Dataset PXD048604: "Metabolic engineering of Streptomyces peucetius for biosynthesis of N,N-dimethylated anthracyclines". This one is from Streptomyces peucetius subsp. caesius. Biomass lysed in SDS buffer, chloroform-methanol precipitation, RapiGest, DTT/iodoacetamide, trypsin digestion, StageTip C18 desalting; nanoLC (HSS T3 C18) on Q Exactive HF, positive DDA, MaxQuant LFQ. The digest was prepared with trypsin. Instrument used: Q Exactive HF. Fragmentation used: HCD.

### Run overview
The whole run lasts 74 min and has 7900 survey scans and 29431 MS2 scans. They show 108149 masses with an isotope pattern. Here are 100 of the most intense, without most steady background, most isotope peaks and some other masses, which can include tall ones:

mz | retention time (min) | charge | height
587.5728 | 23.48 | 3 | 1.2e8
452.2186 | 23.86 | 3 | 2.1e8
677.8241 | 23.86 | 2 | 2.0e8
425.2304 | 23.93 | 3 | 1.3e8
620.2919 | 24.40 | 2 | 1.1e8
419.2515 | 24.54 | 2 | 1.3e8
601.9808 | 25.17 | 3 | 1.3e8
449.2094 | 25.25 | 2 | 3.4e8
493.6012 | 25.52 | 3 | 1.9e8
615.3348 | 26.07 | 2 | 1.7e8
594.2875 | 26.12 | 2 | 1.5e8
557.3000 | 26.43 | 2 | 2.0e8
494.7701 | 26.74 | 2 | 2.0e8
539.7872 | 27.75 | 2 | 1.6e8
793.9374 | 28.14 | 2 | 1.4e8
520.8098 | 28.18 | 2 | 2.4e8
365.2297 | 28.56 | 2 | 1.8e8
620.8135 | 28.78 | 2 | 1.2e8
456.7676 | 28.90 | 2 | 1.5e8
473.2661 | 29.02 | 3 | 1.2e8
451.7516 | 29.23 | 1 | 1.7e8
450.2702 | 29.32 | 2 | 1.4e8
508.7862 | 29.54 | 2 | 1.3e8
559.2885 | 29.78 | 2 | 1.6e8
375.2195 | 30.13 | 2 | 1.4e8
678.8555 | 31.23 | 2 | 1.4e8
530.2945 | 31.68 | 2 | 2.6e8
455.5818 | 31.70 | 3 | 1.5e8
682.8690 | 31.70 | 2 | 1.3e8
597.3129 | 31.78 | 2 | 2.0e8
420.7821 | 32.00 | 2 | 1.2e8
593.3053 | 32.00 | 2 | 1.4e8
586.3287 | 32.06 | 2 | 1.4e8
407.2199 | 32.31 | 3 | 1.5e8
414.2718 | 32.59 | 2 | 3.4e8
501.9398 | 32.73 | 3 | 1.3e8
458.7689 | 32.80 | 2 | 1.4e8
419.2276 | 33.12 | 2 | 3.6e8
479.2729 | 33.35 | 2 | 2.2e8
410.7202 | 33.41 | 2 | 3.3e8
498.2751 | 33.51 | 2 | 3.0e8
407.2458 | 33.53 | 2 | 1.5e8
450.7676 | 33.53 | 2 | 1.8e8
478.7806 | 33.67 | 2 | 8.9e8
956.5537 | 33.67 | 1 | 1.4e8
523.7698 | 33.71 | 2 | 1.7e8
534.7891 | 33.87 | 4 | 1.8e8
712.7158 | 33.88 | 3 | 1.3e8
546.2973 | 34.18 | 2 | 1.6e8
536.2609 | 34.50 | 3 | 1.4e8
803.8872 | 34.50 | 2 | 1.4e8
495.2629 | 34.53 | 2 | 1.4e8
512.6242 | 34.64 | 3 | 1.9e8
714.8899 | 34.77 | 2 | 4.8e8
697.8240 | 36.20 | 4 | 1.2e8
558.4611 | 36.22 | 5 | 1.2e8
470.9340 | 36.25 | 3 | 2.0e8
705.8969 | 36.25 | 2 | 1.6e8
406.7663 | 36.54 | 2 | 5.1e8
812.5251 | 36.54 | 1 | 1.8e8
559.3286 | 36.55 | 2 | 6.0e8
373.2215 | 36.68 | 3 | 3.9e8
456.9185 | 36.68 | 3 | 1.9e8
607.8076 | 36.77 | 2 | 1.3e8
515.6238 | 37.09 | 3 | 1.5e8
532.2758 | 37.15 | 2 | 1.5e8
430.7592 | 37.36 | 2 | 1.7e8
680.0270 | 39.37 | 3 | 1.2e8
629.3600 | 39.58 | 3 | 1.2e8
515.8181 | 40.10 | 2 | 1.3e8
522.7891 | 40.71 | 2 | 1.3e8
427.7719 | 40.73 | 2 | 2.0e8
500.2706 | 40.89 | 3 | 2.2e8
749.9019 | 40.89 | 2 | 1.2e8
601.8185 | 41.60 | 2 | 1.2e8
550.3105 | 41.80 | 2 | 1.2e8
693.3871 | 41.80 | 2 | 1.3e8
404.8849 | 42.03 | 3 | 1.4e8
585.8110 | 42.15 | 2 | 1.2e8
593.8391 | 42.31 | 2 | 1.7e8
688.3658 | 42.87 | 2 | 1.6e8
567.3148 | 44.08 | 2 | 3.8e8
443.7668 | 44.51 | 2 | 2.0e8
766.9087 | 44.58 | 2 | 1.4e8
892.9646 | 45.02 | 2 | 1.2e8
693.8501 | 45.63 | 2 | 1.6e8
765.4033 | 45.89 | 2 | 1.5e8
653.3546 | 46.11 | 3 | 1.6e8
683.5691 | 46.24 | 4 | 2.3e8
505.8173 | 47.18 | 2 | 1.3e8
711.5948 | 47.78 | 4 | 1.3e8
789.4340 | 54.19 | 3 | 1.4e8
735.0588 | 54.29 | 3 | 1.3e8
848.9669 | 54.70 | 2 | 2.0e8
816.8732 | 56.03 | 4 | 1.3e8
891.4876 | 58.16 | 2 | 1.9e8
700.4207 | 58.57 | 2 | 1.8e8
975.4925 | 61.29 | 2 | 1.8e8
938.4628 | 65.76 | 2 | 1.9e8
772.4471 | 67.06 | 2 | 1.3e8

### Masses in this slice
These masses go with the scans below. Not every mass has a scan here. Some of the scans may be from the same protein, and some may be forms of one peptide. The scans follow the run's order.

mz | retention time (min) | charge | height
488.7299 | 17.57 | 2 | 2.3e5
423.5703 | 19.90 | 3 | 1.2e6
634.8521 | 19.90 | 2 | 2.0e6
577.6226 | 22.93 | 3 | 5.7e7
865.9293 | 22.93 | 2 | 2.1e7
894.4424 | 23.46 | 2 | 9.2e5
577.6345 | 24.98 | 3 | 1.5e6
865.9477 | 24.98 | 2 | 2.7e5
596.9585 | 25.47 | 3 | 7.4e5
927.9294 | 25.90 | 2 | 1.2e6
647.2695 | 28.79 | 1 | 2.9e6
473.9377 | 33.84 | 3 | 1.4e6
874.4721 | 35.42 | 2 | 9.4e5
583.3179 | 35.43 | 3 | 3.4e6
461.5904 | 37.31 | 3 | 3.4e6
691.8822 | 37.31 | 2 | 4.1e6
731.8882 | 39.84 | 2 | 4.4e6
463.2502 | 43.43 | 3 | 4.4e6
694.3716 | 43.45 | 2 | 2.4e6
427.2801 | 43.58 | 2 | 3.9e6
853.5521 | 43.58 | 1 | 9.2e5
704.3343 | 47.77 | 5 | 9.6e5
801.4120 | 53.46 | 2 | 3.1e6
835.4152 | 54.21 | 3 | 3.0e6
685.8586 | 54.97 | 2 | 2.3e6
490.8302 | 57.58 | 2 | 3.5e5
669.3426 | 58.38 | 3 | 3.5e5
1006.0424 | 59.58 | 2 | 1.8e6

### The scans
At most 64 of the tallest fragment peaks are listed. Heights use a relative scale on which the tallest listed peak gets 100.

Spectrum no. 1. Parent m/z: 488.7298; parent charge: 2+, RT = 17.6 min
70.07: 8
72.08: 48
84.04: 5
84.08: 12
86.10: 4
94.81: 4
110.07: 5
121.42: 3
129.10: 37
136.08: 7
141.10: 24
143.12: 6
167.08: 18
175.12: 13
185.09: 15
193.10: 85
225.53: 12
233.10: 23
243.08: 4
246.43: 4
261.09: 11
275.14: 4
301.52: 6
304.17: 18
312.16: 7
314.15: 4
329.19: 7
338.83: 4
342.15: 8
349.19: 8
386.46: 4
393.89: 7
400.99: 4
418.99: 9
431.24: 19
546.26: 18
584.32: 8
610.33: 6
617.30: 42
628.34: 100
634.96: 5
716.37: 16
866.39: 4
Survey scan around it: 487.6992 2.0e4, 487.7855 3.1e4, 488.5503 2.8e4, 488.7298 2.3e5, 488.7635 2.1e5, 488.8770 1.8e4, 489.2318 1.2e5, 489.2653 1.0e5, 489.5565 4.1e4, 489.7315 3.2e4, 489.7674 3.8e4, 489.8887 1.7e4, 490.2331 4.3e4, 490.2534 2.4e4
Assignment: EMVADQQR (confidence 99%)
Labelled peaks:
72.08 imm(V)
84.04 imm(E-H2O)
175.12 y1
233.10 a2
243.08 b2-H2O
261.09 b2
342.15 b3-H2O
431.24 y3
546.26 y4
617.30 y5
716.37 y6

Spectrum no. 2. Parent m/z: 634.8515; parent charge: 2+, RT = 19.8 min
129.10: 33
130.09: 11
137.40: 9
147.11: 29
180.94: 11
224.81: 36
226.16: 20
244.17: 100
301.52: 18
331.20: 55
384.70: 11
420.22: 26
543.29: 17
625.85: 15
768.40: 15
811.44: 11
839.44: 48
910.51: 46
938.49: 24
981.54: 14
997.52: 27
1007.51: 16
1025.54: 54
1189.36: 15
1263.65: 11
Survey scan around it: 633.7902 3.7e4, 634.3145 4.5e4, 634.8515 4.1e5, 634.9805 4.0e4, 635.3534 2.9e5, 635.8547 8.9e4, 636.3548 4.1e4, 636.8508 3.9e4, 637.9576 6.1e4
Assignment: RVETGPQAVSPK (confidence 99%)
Labelled peaks:
129.10 y1-H2O
130.09 y1-NH3
147.11 y1
226.16 y2-H2O
244.17 y2
331.20 y3
384.70 b7^2
420.22 b8^2
543.29 b5
625.85 prec-H2O^2
768.40 b7
811.44 a8
839.44 b8
910.51 a9
938.49 b9
1007.51 b10-H2O
1025.54 b10

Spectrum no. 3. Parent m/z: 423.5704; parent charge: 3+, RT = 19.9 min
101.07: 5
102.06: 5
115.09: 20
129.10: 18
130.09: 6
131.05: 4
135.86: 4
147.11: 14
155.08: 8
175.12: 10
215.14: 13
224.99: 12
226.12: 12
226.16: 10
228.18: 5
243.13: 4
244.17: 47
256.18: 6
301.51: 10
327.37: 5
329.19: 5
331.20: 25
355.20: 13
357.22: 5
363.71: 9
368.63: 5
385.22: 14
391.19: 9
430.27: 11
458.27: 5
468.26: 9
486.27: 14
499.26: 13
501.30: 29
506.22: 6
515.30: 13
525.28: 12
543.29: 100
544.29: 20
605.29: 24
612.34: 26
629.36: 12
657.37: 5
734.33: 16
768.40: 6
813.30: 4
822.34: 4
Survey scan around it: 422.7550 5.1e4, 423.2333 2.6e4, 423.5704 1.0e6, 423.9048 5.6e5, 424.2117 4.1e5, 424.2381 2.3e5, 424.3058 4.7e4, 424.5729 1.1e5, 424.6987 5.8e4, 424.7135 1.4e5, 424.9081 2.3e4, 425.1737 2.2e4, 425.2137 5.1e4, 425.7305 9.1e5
Same neutral mass as scan 2, in a different charge state and at about the same time. Shared peaks include that scan's b5, b7, y1, y2 and y3.
Assignment: RVETGPQAVSPK (confidence 99%)
Labelled peaks:
101.07 imm(Q)
102.06 imm(E)
129.10 y1-H2O
130.09 y1-NH3
147.11 y1
155.08 internal GP
226.12 internal PQ
226.16 y2-H2O
228.18 a2
244.17 y2
256.18 b2
331.20 y3
355.20 y7-NH3^2
357.22 a3
363.71 y7^2
385.22 b3
430.27 y4
458.27 a4
468.26 b4-H2O
486.27 b4
501.30 y5
515.30 a5
525.28 b5-H2O
543.29 b5
612.34 y6-NH3
629.36 y6
768.40 b7

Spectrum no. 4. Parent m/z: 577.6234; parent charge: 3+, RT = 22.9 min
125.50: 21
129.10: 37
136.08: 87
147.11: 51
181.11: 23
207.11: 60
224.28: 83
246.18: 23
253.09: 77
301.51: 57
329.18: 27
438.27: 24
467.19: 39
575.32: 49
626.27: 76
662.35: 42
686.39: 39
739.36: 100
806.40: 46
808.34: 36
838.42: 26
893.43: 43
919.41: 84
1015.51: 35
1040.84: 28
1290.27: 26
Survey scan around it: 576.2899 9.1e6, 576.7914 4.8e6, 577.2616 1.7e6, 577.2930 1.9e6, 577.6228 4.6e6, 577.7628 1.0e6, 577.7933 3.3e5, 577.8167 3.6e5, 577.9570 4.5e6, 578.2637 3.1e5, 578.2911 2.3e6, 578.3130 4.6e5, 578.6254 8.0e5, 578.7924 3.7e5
Assignment: TMGHAGAIVSGSSGTAQAK (confidence 90%)
Labelled peaks:
129.10 y1-H2O
147.11 y1
329.18 y3-NH3
575.32 y6
626.27 b7
662.35 y7
739.36 b8
806.40 y9
838.42 b9
893.43 y10

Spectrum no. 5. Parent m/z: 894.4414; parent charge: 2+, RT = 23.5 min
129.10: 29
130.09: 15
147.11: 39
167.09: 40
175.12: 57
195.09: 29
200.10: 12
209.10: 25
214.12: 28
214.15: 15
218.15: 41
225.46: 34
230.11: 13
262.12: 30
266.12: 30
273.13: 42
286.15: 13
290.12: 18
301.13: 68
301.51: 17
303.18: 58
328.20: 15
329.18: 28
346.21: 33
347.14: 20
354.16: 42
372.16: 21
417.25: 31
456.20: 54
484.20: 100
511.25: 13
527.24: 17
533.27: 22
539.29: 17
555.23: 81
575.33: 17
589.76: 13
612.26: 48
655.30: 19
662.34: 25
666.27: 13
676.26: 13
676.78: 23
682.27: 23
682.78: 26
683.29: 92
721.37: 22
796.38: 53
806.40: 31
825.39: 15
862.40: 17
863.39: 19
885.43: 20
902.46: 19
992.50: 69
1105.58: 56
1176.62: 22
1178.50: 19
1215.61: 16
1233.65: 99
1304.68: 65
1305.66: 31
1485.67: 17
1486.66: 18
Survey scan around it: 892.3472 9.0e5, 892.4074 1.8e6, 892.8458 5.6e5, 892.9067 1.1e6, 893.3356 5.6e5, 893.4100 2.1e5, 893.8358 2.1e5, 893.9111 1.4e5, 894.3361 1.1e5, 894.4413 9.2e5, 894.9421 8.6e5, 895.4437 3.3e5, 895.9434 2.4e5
Against scan 4, the neutral mass is about 57.02 Da heavier. The peaks in common include that scan's y1, y7 and y9. Shifted by that mass: scan 4's b7 to 683.29, b8 to 796.38.
Assignment: (+57.02)-TMGHAGAIVSGSSGTAQAK (confidence 70%) / other (confidence 30%)
Labelled peaks:
129.10 y1-H2O
130.09 y1-NH3
147.11 y1
167.09 internal GH-CO
195.09 internal GH
200.10 internal AQ
209.10 internal HA
218.15 y2
230.11 internal GTA
262.12 a2
266.12 internal GHA
290.12 b2
328.20 y3-H2O
329.18 y3-NH3
346.21 y3
347.14 b3
417.25 y4
456.20 a4
484.20 b4
511.25 b11-H2O^2
527.24 a5
555.23 b5
612.26 b6
655.30 a7
662.34 y7
683.29 b7
721.37 y16^2
796.38 b8
806.40 y9
885.43 prec-H2O^2
992.50 y11
1105.58 y12
1176.62 y13
1233.65 y14
1304.68 y15

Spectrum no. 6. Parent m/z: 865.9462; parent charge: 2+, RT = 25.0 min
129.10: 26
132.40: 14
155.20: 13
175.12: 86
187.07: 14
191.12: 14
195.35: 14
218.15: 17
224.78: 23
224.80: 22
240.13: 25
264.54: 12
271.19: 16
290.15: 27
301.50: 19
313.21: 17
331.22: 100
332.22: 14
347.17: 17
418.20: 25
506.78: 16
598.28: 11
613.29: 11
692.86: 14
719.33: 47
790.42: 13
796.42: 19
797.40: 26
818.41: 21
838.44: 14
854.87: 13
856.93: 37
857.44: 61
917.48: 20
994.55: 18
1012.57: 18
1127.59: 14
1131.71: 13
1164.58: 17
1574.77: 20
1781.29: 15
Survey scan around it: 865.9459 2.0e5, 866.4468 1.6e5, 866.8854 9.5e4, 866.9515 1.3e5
Assignment: FAQKEDVVPAEADRR (confidence 99%)
Source protein: NADH-quinone oxidoreductase subunit H (nuoH, A0ABY6I9U4)
Labelled peaks:
175.12 y1
187.07 internal AD
191.12 a2
313.21 y2-H2O
331.22 y2
347.17 b3
506.78 y9^2
692.86 y12^2
719.33 b6
796.42 y7-H2O
797.40 y7-NH3
818.41 b7
856.93 prec-H2O^2
857.44 prec-NH3^2
917.48 b8
994.55 y9-H2O
1012.57 y9
1127.59 y10

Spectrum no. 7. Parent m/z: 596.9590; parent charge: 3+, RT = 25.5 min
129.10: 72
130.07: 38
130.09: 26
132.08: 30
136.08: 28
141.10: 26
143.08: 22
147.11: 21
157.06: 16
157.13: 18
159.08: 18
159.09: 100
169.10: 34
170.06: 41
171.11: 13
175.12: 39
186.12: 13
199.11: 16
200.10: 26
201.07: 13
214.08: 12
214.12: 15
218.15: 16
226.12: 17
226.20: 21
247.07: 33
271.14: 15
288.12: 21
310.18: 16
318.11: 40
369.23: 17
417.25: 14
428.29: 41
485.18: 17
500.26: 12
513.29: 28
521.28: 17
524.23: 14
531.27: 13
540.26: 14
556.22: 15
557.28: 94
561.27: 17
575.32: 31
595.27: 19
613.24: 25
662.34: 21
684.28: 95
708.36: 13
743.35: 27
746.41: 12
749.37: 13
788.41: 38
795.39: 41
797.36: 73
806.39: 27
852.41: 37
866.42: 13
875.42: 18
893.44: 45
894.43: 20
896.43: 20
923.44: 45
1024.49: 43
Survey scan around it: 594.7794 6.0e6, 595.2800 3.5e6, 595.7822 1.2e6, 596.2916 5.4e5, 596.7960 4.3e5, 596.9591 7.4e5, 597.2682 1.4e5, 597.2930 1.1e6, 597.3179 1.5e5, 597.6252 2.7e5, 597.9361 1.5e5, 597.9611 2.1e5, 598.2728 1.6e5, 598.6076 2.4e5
Relative to scan 4, this peptide measures about 58.01 Da heavier. The peaks in common include scan 4's y1, y6, y7, y9 and y10. Shifted by that mass: scan 4's b7 to 684.28, b8 to 797.36, b9 to 896.43.
Assignment: (+42.01)-TM(+15.99)GHAGAIVSGSSGTAQAK (confidence 75%) / other (confidence 25%)
Labelled peaks:
129.10 y1-H2O
130.09 y1-NH3
147.11 y1
200.10 internal AGA
218.15 y2
271.14 internal AQA
417.25 y4
485.18 b4
500.26 y17^3
556.22 b5
575.32 y6
613.24 b6
662.34 y7
684.28 b7
749.37 y8
797.36 b8
806.39 y9
875.42 y10-H2O
893.44 y10
896.43 b9

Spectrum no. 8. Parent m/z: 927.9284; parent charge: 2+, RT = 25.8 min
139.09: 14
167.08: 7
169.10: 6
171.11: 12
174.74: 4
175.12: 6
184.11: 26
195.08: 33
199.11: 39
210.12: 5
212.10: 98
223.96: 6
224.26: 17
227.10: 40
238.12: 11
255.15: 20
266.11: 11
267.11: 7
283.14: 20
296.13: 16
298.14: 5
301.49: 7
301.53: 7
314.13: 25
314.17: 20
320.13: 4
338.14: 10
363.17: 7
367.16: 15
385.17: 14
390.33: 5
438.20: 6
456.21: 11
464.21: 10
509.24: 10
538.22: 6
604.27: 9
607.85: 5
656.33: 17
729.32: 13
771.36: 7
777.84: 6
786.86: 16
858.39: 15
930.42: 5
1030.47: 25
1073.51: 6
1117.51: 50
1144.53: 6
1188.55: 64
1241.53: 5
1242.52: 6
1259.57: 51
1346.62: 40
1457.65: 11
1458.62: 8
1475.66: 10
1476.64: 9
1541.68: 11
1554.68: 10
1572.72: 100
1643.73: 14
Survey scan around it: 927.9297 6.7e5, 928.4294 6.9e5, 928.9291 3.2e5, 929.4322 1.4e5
Assignment: (+57.02)-GPAPESAASTASDRGEPTP (confidence 60%) / other (confidence 40%)
Labelled peaks:
169.10 internal PA
184.11 a2
199.11 y2-H2O
212.10 b2
227.10 internal PE
255.15 a3
283.14 b3
296.13 internal PES-H2O
298.14 internal APE
314.13 internal PES
314.17 y3
385.17 internal APES
456.21 y9-H2O^2
509.24 b5
656.33 y6
729.32 y15-H2O^2
771.36 y7
777.84 y16-H2O^2
786.86 y16^2
858.39 y8
1030.47 y10
1117.51 y11
1188.55 y12
1259.57 y13
1346.62 y14
1457.65 y15-H2O
1458.62 y15-NH3
1475.66 y15
1541.68 b16
1554.68 y16-H2O
1572.72 y16
1643.73 y17

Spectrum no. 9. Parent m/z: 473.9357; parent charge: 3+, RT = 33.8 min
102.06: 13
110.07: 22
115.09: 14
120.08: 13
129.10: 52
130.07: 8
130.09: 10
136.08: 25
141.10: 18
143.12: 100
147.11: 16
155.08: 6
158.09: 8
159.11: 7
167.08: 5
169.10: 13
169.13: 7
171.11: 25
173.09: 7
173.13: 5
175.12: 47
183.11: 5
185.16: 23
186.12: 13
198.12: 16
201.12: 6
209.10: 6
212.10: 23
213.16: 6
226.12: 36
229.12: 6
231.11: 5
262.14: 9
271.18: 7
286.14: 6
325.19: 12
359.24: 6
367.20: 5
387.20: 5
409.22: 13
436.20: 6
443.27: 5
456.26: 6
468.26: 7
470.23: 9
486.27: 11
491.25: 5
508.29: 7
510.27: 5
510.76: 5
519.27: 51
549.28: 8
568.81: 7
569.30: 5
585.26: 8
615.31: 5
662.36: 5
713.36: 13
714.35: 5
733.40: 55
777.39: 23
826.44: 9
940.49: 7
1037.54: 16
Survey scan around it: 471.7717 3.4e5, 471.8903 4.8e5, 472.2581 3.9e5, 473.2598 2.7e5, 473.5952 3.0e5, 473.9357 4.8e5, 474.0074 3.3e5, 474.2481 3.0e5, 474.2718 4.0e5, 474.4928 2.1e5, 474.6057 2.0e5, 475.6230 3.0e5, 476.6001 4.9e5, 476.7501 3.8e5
Assignment: GLIVPNIKDAHDK (confidence 99%)
Source protein: Dihydrolipoamide acetyltransferase component of pyruvate dehydrogenase complex (OGH68_18975, A0ABY6I8K5)
Labelled peaks:
110.07 imm(H)
129.10 y1-H2O
130.09 y1-NH3
143.12 a2
147.11 y1
171.11 b2
262.14 y2
325.19 internal PNI
468.26 prec-NH3^3
470.23 y4
510.27 y9-H2O^2
510.76 y9-NH3^2
519.27 y9^2
568.81 y10^2
585.26 y5
713.36 y6
826.44 y7
940.49 y8
1037.54 y9

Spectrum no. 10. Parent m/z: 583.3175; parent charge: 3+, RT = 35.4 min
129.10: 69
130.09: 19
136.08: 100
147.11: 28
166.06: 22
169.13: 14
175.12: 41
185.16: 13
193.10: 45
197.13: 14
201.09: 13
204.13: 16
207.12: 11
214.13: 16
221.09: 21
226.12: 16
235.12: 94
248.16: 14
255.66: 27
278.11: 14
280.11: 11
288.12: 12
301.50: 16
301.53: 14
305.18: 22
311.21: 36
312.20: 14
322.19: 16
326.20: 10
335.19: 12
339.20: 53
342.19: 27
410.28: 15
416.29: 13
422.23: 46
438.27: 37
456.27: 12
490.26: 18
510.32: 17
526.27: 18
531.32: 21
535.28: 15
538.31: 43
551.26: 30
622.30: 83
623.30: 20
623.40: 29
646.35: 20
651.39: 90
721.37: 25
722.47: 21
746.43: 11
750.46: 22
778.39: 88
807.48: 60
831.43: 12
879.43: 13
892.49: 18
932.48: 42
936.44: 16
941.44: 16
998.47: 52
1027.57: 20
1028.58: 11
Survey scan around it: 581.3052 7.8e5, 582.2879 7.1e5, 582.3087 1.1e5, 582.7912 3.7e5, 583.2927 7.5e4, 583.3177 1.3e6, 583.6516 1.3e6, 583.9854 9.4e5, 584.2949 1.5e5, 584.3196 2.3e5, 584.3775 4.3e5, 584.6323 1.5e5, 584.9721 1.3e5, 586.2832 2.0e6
Assignment: GRQPVLVGYGVAESSTK (confidence 99%)
Source protein: Dihydrolipoamide acetyltransferase component of pyruvate dehydrogenase complex (OGH68_18975, A0ABY6I8K5)
Labelled peaks:
129.10 y1-H2O
130.09 y1-NH3
136.08 imm(Y)
147.11 y1
169.13 internal PV-CO
193.10 internal GY-CO
197.13 internal PV
201.09 internal AE
214.13 b2
221.09 internal GY
226.12 internal QP
248.16 y2
278.11 internal GYG
288.12 internal AES
326.20 b6^2
335.19 y3
342.19 b3
422.23 y4
438.27 internal QPVL
538.31 b5
551.26 y5
622.30 y6
623.40 a6
646.35 y13-H2O^2
651.39 b6
721.37 y7
722.47 a7
750.46 b7
778.39 y8
807.48 b8
998.47 y10
1027.57 b10

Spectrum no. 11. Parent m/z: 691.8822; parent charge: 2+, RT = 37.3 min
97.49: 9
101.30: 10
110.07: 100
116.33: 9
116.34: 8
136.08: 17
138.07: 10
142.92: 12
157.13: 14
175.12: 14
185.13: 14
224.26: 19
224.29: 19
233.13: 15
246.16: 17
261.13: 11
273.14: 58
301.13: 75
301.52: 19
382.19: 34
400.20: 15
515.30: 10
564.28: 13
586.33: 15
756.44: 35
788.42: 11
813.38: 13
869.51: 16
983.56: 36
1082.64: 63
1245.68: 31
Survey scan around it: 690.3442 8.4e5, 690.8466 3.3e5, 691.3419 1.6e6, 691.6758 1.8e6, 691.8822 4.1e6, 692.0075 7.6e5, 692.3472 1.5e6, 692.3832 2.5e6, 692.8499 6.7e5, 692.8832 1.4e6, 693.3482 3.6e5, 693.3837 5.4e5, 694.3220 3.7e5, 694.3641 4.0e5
Assignment: HYVNLGIAAATPR (confidence 99%)
Source protein: Dihydrolipoamide acetyltransferase component of pyruvate dehydrogenase complex (OGH68_18975, A0ABY6I8K5)
Labelled peaks:
110.07 imm(H)
136.08 imm(Y)
157.13 internal IA-CO
175.12 y1
185.13 internal IA
273.14 a2
301.13 b2
382.19 b3-H2O
400.20 b3
515.30 y5
586.33 y6
756.44 y8
869.51 y9
983.56 y10
1082.64 y11
1245.68 y12

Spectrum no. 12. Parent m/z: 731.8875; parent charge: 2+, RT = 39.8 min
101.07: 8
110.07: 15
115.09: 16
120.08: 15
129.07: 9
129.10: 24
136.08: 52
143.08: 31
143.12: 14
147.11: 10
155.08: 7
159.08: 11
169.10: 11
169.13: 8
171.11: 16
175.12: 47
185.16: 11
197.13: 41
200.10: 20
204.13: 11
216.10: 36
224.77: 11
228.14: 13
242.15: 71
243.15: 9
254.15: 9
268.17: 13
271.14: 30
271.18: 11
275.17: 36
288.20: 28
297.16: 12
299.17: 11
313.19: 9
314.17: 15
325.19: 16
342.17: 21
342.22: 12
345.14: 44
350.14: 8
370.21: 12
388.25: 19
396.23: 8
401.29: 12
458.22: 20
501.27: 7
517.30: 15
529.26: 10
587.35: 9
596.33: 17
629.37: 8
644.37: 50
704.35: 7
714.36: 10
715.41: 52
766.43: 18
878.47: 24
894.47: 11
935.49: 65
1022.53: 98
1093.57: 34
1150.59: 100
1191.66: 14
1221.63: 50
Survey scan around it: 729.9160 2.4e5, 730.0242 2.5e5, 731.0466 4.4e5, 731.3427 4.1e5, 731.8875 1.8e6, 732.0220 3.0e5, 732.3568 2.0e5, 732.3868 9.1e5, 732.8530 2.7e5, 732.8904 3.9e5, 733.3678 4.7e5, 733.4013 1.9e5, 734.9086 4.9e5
Assignment: AAVAGASGYAGGELLR (confidence 99%)
Labelled peaks:
101.07 internal AG-CO
115.09 a2
129.07 internal AG
136.08 imm(Y)
143.08 b2
143.12 internal AV-CO
159.08 internal AS
171.11 internal AV
175.12 y1
200.10 internal AGA
216.10 internal GAS
228.14 internal VAG
242.15 b3
271.18 y2-NH3
288.20 y2
299.17 internal AVAG
313.19 b4
342.22 a5
370.21 b5
401.29 y3
587.35 y5
644.37 y6
715.41 y7
878.47 y8
935.49 y9
1022.53 y10
1093.57 y11
1150.59 y12
1221.63 y13

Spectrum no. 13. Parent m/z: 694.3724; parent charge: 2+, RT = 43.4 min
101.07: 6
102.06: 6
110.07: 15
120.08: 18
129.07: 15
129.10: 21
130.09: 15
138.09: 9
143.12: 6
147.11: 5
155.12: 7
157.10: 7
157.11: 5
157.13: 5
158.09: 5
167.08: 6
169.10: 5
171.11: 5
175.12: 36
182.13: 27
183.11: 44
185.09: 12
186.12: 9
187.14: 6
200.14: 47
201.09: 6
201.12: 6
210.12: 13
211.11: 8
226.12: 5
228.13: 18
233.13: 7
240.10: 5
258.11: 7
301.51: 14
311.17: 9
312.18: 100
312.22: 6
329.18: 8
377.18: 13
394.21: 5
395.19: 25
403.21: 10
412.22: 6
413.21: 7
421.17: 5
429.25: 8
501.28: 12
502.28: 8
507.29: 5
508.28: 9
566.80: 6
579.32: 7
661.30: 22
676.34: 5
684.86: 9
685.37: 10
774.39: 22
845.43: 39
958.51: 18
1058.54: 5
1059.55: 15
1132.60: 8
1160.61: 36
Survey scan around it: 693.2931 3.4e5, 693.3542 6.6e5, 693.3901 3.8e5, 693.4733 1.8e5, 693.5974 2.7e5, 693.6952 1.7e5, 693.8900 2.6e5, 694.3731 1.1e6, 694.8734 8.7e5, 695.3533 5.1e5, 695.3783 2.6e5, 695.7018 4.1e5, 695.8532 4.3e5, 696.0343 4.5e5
Assignment: QVTTLALSFDHR (confidence 99%)
Source protein: Dihydrolipoamide acetyltransferase component of pyruvate dehydrogenase complex (OGH68_18975, A0ABY6I8K5)
Labelled peaks:
101.07 a1
110.07 imm(H)
120.08 imm(F)
157.11 y1-H2O
158.09 y1-NH3
175.12 y1
183.11 internal VT-H2O
200.14 a2
201.12 internal VT
210.12 b2-H2O
211.11 b2-NH3
228.13 b2
311.17 b3-H2O
312.18 y2
329.18 b3
412.22 b4-H2O
413.21 b4-NH3
661.30 y5
685.37 prec-H2O^2
774.39 y6
845.43 y7
958.51 y8
1058.54 b10-H2O
1059.55 y9
1160.61 y10

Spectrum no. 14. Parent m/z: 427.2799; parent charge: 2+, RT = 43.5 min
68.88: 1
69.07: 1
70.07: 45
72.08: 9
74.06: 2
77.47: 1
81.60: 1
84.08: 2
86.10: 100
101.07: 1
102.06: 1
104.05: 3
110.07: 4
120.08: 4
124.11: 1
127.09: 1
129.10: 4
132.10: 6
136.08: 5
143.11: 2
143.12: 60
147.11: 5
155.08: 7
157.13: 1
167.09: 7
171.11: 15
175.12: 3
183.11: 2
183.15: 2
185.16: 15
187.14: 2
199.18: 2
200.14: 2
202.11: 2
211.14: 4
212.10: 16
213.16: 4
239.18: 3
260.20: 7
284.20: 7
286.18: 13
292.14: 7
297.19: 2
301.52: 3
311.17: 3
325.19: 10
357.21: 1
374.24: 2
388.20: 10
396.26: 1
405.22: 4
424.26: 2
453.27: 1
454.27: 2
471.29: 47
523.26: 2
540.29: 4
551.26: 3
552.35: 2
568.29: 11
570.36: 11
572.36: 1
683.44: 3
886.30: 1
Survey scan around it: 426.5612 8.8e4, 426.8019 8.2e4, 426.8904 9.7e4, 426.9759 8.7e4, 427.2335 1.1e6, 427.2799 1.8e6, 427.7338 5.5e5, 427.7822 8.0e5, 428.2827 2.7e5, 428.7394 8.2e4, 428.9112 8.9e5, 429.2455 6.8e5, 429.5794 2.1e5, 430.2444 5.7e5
Compared with scan 9, the neutral mass is about 566.24 Da lighter. The peaks in common include that scan's b2 and y1. Moved by the same mass: that scan's y7 to 260.20 (y2 here), y9 to 471.29 (y4 here).
Assignment: GLIVPNIK (confidence 99%)
Source protein: Dihydrolipoamide acetyltransferase component of pyruvate dehydrogenase complex (OGH68_18975, A0ABY6I8K5)
Labelled peaks:
70.07 imm(P)
72.08 imm(V)
84.08 imm(K-NH3)
86.10 imm(L/I)
129.10 y1-H2O
143.12 a2
147.11 y1
171.11 b2
185.16 internal IV-CO
212.10 internal PN
213.16 internal IV
260.20 y2
284.20 b3
311.17 internal VPN
325.19 internal PNI
357.21 y3-NH3
424.26 internal IVPN
454.27 y4-NH3
471.29 y4
570.36 y5
683.44 y6

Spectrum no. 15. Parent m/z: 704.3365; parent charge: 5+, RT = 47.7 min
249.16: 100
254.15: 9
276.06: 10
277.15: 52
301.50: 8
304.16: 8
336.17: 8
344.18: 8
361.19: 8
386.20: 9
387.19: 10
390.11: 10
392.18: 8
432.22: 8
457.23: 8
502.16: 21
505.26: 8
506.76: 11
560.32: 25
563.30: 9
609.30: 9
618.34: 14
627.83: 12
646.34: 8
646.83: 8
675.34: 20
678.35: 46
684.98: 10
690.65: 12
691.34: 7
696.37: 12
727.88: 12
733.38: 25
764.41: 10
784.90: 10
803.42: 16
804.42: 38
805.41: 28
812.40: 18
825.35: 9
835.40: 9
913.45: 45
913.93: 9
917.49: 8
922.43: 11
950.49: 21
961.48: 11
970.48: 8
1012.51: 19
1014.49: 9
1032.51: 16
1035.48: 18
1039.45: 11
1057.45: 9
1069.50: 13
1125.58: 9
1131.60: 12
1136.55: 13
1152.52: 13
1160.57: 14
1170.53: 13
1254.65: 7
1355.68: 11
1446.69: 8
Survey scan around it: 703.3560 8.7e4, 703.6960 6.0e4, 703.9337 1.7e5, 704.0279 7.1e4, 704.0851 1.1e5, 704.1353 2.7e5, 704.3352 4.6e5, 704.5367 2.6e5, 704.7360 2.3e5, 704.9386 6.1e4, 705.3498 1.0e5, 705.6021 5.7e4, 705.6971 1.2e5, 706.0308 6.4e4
Assignment: no confident match
Several fragments fit a peptide of similar m/z: VQASYIGTQGADLADTLQEK, 3+, precursor 703.36. Ions: b4 386.20, y6 733.38, y7 804.42, y8 917.49, y9 1032.51

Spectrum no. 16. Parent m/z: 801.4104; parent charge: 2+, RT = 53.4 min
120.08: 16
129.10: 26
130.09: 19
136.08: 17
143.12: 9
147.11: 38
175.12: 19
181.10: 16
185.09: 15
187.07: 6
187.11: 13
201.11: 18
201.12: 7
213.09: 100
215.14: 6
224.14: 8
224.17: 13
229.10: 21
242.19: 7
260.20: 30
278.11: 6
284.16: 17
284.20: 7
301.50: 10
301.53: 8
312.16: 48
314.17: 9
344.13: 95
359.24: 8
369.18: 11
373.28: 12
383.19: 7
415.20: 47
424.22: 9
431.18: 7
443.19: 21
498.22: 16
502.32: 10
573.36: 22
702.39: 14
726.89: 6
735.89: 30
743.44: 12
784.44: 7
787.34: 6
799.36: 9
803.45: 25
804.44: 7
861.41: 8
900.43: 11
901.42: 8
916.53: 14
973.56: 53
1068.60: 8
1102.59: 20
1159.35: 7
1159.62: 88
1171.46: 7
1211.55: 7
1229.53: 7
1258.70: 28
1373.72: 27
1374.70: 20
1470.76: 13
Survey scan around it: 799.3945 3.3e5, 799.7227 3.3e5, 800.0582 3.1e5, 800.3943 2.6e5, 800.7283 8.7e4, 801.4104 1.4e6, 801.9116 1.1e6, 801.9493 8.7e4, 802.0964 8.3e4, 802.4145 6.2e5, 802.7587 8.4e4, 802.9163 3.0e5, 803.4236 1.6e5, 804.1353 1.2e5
Assignment: MPDVGEGLTEAEILK (confidence 99%)
Source protein: Dihydrolipoamide acetyltransferase component of pyruvate dehydrogenase complex (OGH68_18975, A0ABY6I8K5)
Labelled peaks:
129.10 y1-H2O
130.09 y1-NH3
147.11 y1
185.09 internal PD-CO
187.07 internal GE
201.11 a2
213.09 internal PD
215.14 internal LT
229.10 b2
242.19 y2-H2O
260.20 y2
312.16 internal PDV
314.17 internal AEI
344.13 b3
369.18 internal PDVG
373.28 y3
415.20 a4
431.18 internal TEAE
443.19 b4
498.22 internal PDVGE
502.32 y4
573.36 y5
702.39 y6
726.89 y14-H2O^2
735.89 y14^2
799.36 b8
803.45 y7
916.53 y8
973.56 y9
1102.59 y10
1159.62 y11
1229.53 b12
1258.70 y12
1373.72 y13
1470.76 y14

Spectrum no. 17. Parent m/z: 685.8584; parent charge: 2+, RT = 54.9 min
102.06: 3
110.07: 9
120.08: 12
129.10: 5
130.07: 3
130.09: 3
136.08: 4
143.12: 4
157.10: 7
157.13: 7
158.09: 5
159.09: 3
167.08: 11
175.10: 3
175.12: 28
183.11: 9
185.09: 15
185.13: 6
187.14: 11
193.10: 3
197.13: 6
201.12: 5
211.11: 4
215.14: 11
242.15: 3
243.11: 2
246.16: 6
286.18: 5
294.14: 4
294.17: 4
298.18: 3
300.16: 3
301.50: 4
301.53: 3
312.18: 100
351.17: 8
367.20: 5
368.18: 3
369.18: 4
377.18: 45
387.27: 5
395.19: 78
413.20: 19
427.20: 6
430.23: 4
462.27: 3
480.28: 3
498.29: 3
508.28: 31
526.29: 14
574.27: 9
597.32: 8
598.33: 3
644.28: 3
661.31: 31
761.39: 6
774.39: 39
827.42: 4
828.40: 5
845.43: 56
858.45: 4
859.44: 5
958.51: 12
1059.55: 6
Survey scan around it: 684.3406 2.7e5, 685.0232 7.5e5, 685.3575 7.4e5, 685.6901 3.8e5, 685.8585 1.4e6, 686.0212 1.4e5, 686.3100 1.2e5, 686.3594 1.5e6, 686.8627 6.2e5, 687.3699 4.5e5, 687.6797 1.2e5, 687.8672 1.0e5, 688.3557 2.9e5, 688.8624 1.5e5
Relative to scan 13, this peptide measures about 17.03 Da lighter. Recurring here: that scan's y1, y2, y5, y6, y7 and y8. Moved by the same mass: that scan's b2 to 211.11.
Assignment: (-17.03)-QVTTLALSFDHR (confidence 99%)
Source protein: Dihydrolipoamide acetyltransferase component of pyruvate dehydrogenase complex (OGH68_18975, A0ABY6I8K5)
Labelled peaks:
110.07 imm(H)
120.08 imm(F)
157.13 internal LA-CO
158.09 y1-NH3
175.12 y1
183.11 a2
185.13 internal LA
187.14 internal TL-CO
193.10 b2-H2O
197.13 internal TL-H2O
201.12 internal VT
211.11 b2
215.14 internal TL
286.18 internal TLA
294.14 b3-H2O
312.18 y2
395.19 b4-H2O
413.20 b4
427.20 y3
498.29 a5
508.28 b5-H2O
526.29 b5
574.27 y4
597.32 b6
644.28 y5-NH3
661.31 y5
774.39 y6
827.42 y7-H2O
828.40 y7-NH3
845.43 y7
958.51 y8
1059.55 b10

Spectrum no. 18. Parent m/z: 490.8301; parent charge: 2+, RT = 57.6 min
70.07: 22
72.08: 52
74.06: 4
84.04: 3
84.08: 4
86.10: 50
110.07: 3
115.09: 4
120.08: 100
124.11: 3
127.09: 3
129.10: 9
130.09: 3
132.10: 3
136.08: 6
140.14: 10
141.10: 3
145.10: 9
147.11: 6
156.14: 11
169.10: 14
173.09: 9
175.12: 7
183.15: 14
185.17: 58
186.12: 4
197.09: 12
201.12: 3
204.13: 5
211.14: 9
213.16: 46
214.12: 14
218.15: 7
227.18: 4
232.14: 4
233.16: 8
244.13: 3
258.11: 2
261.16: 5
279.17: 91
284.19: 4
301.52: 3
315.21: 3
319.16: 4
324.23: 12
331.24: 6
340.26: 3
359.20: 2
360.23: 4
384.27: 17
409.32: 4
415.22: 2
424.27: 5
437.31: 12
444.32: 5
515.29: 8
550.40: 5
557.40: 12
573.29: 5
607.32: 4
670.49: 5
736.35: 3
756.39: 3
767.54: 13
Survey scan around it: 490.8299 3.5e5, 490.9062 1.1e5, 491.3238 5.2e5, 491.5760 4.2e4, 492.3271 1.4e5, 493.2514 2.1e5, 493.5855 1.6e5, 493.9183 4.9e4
Assignment: VNPLLLIAK (confidence 99%)
Source protein: Dihydrolipoamide acetyltransferase component of pyruvate dehydrogenase complex (OGH68_18975, A0ABY6I8K5)
Labelled peaks:
70.07 imm(P)
72.08 imm(V)
84.08 imm(K-NH3)
86.10 imm(L/I)
129.10 y1-H2O
130.09 y1-NH3
147.11 y1
186.12 a2
197.09 b2-NH3
201.12 y2-NH3
214.12 b2
218.15 y2
324.23 internal PLL
331.24 y3
340.26 internal LLL
384.27 y7^2
437.31 internal PLLL
444.32 y4
550.40 internal PLLLI
557.40 y5
670.49 y6
767.54 y7

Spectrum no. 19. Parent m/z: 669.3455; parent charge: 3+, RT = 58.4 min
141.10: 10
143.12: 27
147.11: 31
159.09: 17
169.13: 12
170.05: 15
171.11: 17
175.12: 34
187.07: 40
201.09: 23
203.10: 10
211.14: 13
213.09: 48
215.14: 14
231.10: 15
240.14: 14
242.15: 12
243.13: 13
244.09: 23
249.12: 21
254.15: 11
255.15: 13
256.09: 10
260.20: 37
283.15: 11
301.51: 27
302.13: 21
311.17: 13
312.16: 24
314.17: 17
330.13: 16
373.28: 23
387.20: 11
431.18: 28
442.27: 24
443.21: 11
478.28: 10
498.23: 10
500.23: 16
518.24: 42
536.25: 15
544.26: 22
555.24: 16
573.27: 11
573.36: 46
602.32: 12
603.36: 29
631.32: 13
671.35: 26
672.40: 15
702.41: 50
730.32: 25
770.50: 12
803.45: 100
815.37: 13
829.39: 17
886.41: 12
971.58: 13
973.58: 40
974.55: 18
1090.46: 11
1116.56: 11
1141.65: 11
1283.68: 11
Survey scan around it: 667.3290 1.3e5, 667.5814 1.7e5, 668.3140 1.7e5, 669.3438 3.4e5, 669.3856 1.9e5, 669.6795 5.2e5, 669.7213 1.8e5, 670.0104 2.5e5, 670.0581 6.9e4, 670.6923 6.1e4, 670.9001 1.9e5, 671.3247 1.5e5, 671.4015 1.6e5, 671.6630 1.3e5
Against scan 16, the neutral mass is about 404.21 Da heavier. Recurring here: that scan's y1, y2, y3, y5, y6 and y7.
Assignment: EFKMPDVGEGLTEAEILK (confidence 90%)
Source protein: Dihydrolipoamide acetyltransferase component of pyruvate dehydrogenase complex (OGH68_18975, A0ABY6I8K5)
Labelled peaks:
147.11 y1
244.09 internal GEG
249.12 a2
260.20 y2
302.13 internal TEA
312.16 internal PDV
314.17 internal AEI
330.13 internal EAE
373.28 y3
387.20 b3-H2O
431.18 internal TEAE
478.28 y9-H2O^2
518.24 b4-H2O
536.25 b4
555.24 internal PDVGEG
573.36 y5
702.41 y6
730.32 b6-H2O
803.45 y7
829.39 b7-H2O
886.41 b8-H2O

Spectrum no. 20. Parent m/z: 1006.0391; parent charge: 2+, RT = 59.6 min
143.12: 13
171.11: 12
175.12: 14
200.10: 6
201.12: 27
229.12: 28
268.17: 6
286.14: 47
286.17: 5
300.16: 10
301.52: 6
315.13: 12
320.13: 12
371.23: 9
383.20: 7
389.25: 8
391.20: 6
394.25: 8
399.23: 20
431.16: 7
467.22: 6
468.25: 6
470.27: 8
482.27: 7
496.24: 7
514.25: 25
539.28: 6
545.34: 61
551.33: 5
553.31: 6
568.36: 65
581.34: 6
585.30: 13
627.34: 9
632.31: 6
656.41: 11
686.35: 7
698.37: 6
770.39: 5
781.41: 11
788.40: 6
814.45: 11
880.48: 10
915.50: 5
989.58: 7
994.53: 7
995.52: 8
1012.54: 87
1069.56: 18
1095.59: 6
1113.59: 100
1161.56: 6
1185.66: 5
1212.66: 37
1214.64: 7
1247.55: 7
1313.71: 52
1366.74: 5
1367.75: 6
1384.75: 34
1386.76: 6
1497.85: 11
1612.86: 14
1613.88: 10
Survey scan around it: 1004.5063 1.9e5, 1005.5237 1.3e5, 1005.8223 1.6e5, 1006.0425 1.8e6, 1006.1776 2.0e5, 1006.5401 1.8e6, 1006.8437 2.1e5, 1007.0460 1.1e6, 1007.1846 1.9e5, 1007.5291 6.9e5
Assignment: DLGIDLATVTPTGPDGVITR (confidence 99%)
Source protein: Dihydrolipoamide acetyltransferase component of pyruvate dehydrogenase complex (OGH68_18975, A0ABY6I8K5)
Labelled peaks:
143.12 internal LG-CO
171.11 internal LG
175.12 y1
201.12 a2
229.12 b2
286.14 b3
300.16 internal DLA
371.23 a4
389.25 y3
399.23 b4
482.27 internal PDGVI
496.24 b5-H2O
514.25 b5
545.34 y5
627.34 b6
698.37 b7
781.41 b8-H2O
814.45 y8
880.48 b9-H2O
915.50 y9
994.53 y10-H2O
995.52 y10-NH3
1012.54 y10
1095.59 y11-H2O
1113.59 y11
1212.66 y12
1313.71 y13
1366.74 y14-H2O
1367.75 y14-H2O isotope
1384.75 y14
1497.85 y15
1612.86 y16

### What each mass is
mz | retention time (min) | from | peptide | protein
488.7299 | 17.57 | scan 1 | EMVADQQR | -
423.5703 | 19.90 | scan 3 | RVETGPQAVSPK | -
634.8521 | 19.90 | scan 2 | RVETGPQAVSPK | -
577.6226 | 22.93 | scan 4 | TMGHAGAIVSGSSGTAQAK | -
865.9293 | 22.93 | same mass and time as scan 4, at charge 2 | TMGHAGAIVSGSSGTAQAK | -
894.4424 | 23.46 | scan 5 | (+57.02)-TMGHAGAIVSGSSGTAQAK (uncertain) | -
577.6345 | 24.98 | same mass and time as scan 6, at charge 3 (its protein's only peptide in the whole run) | FAQKEDVVPAEADRR | nuoH (rests on one peptide)
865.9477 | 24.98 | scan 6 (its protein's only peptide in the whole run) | FAQKEDVVPAEADRR | nuoH (rests on one peptide)
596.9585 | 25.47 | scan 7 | (+42.01)-TM(+15.99)GHAGAIVSGSSGTAQAK (uncertain) | -
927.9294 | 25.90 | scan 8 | (+57.02)-GPAPESAASTASDRGEPTP (uncertain) | -
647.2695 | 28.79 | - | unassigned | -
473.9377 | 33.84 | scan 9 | GLIVPNIKDAHDK | Dihydrolipoamide acetyltransferase component of pyruvate dehydrogenase complex (A0ABY6I8K5)
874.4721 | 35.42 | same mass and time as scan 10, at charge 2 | GRQPVLVGYGVAESSTK | Dihydrolipoamide acetyltransferase component of pyruvate dehydrogenase complex (A0ABY6I8K5)
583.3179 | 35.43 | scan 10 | GRQPVLVGYGVAESSTK | Dihydrolipoamide acetyltransferase component of pyruvate dehydrogenase complex (A0ABY6I8K5)
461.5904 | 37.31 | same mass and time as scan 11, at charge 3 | HYVNLGIAAATPR | Dihydrolipoamide acetyltransferase component of pyruvate dehydrogenase complex (A0ABY6I8K5)
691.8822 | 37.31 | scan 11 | HYVNLGIAAATPR | Dihydrolipoamide acetyltransferase component of pyruvate dehydrogenase complex (A0ABY6I8K5)
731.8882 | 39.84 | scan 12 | AAVAGASGYAGGELLR | -
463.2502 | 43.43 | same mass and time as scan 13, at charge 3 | QVTTLALSFDHR | Dihydrolipoamide acetyltransferase component of pyruvate dehydrogenase complex (A0ABY6I8K5)
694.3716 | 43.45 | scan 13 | QVTTLALSFDHR | Dihydrolipoamide acetyltransferase component of pyruvate dehydrogenase complex (A0ABY6I8K5)
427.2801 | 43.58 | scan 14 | GLIVPNIK | Dihydrolipoamide acetyltransferase component of pyruvate dehydrogenase complex (A0ABY6I8K5)
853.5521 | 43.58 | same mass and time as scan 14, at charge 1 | GLIVPNIK | Dihydrolipoamide acetyltransferase component of pyruvate dehydrogenase complex (A0ABY6I8K5)
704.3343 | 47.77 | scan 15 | unassigned | -
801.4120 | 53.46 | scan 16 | MPDVGEGLTEAEILK | Dihydrolipoamide acetyltransferase component of pyruvate dehydrogenase complex (A0ABY6I8K5)
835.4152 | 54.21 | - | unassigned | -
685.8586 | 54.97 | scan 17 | (-17.03)-QVTTLALSFDHR | Dihydrolipoamide acetyltransferase component of pyruvate dehydrogenase complex (A0ABY6I8K5)
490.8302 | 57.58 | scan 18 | VNPLLLIAK | Dihydrolipoamide acetyltransferase component of pyruvate dehydrogenase complex (A0ABY6I8K5)
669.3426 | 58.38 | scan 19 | EFKMPDVGEGLTEAEILK | Dihydrolipoamide acetyltransferase component of pyruvate dehydrogenase complex (A0ABY6I8K5)
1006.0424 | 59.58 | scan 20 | DLGIDLATVTPTGPDGVITR | Dihydrolipoamide acetyltransferase component of pyruvate dehydrogenase complex (A0ABY6I8K5)

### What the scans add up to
- Scans 9, 10, 11, 13, 14, 16, 17, 18, 19 and 20: 9 peptides of Dihydrolipoamide acetyltransferase component of pyruvate dehydrogenase complex (OGH68_18975, A0ABY6I8K5). These scans cover residues 11-28, 125-141, 187-206, 297-305, 332-357 and 433-444 of its 472 residues.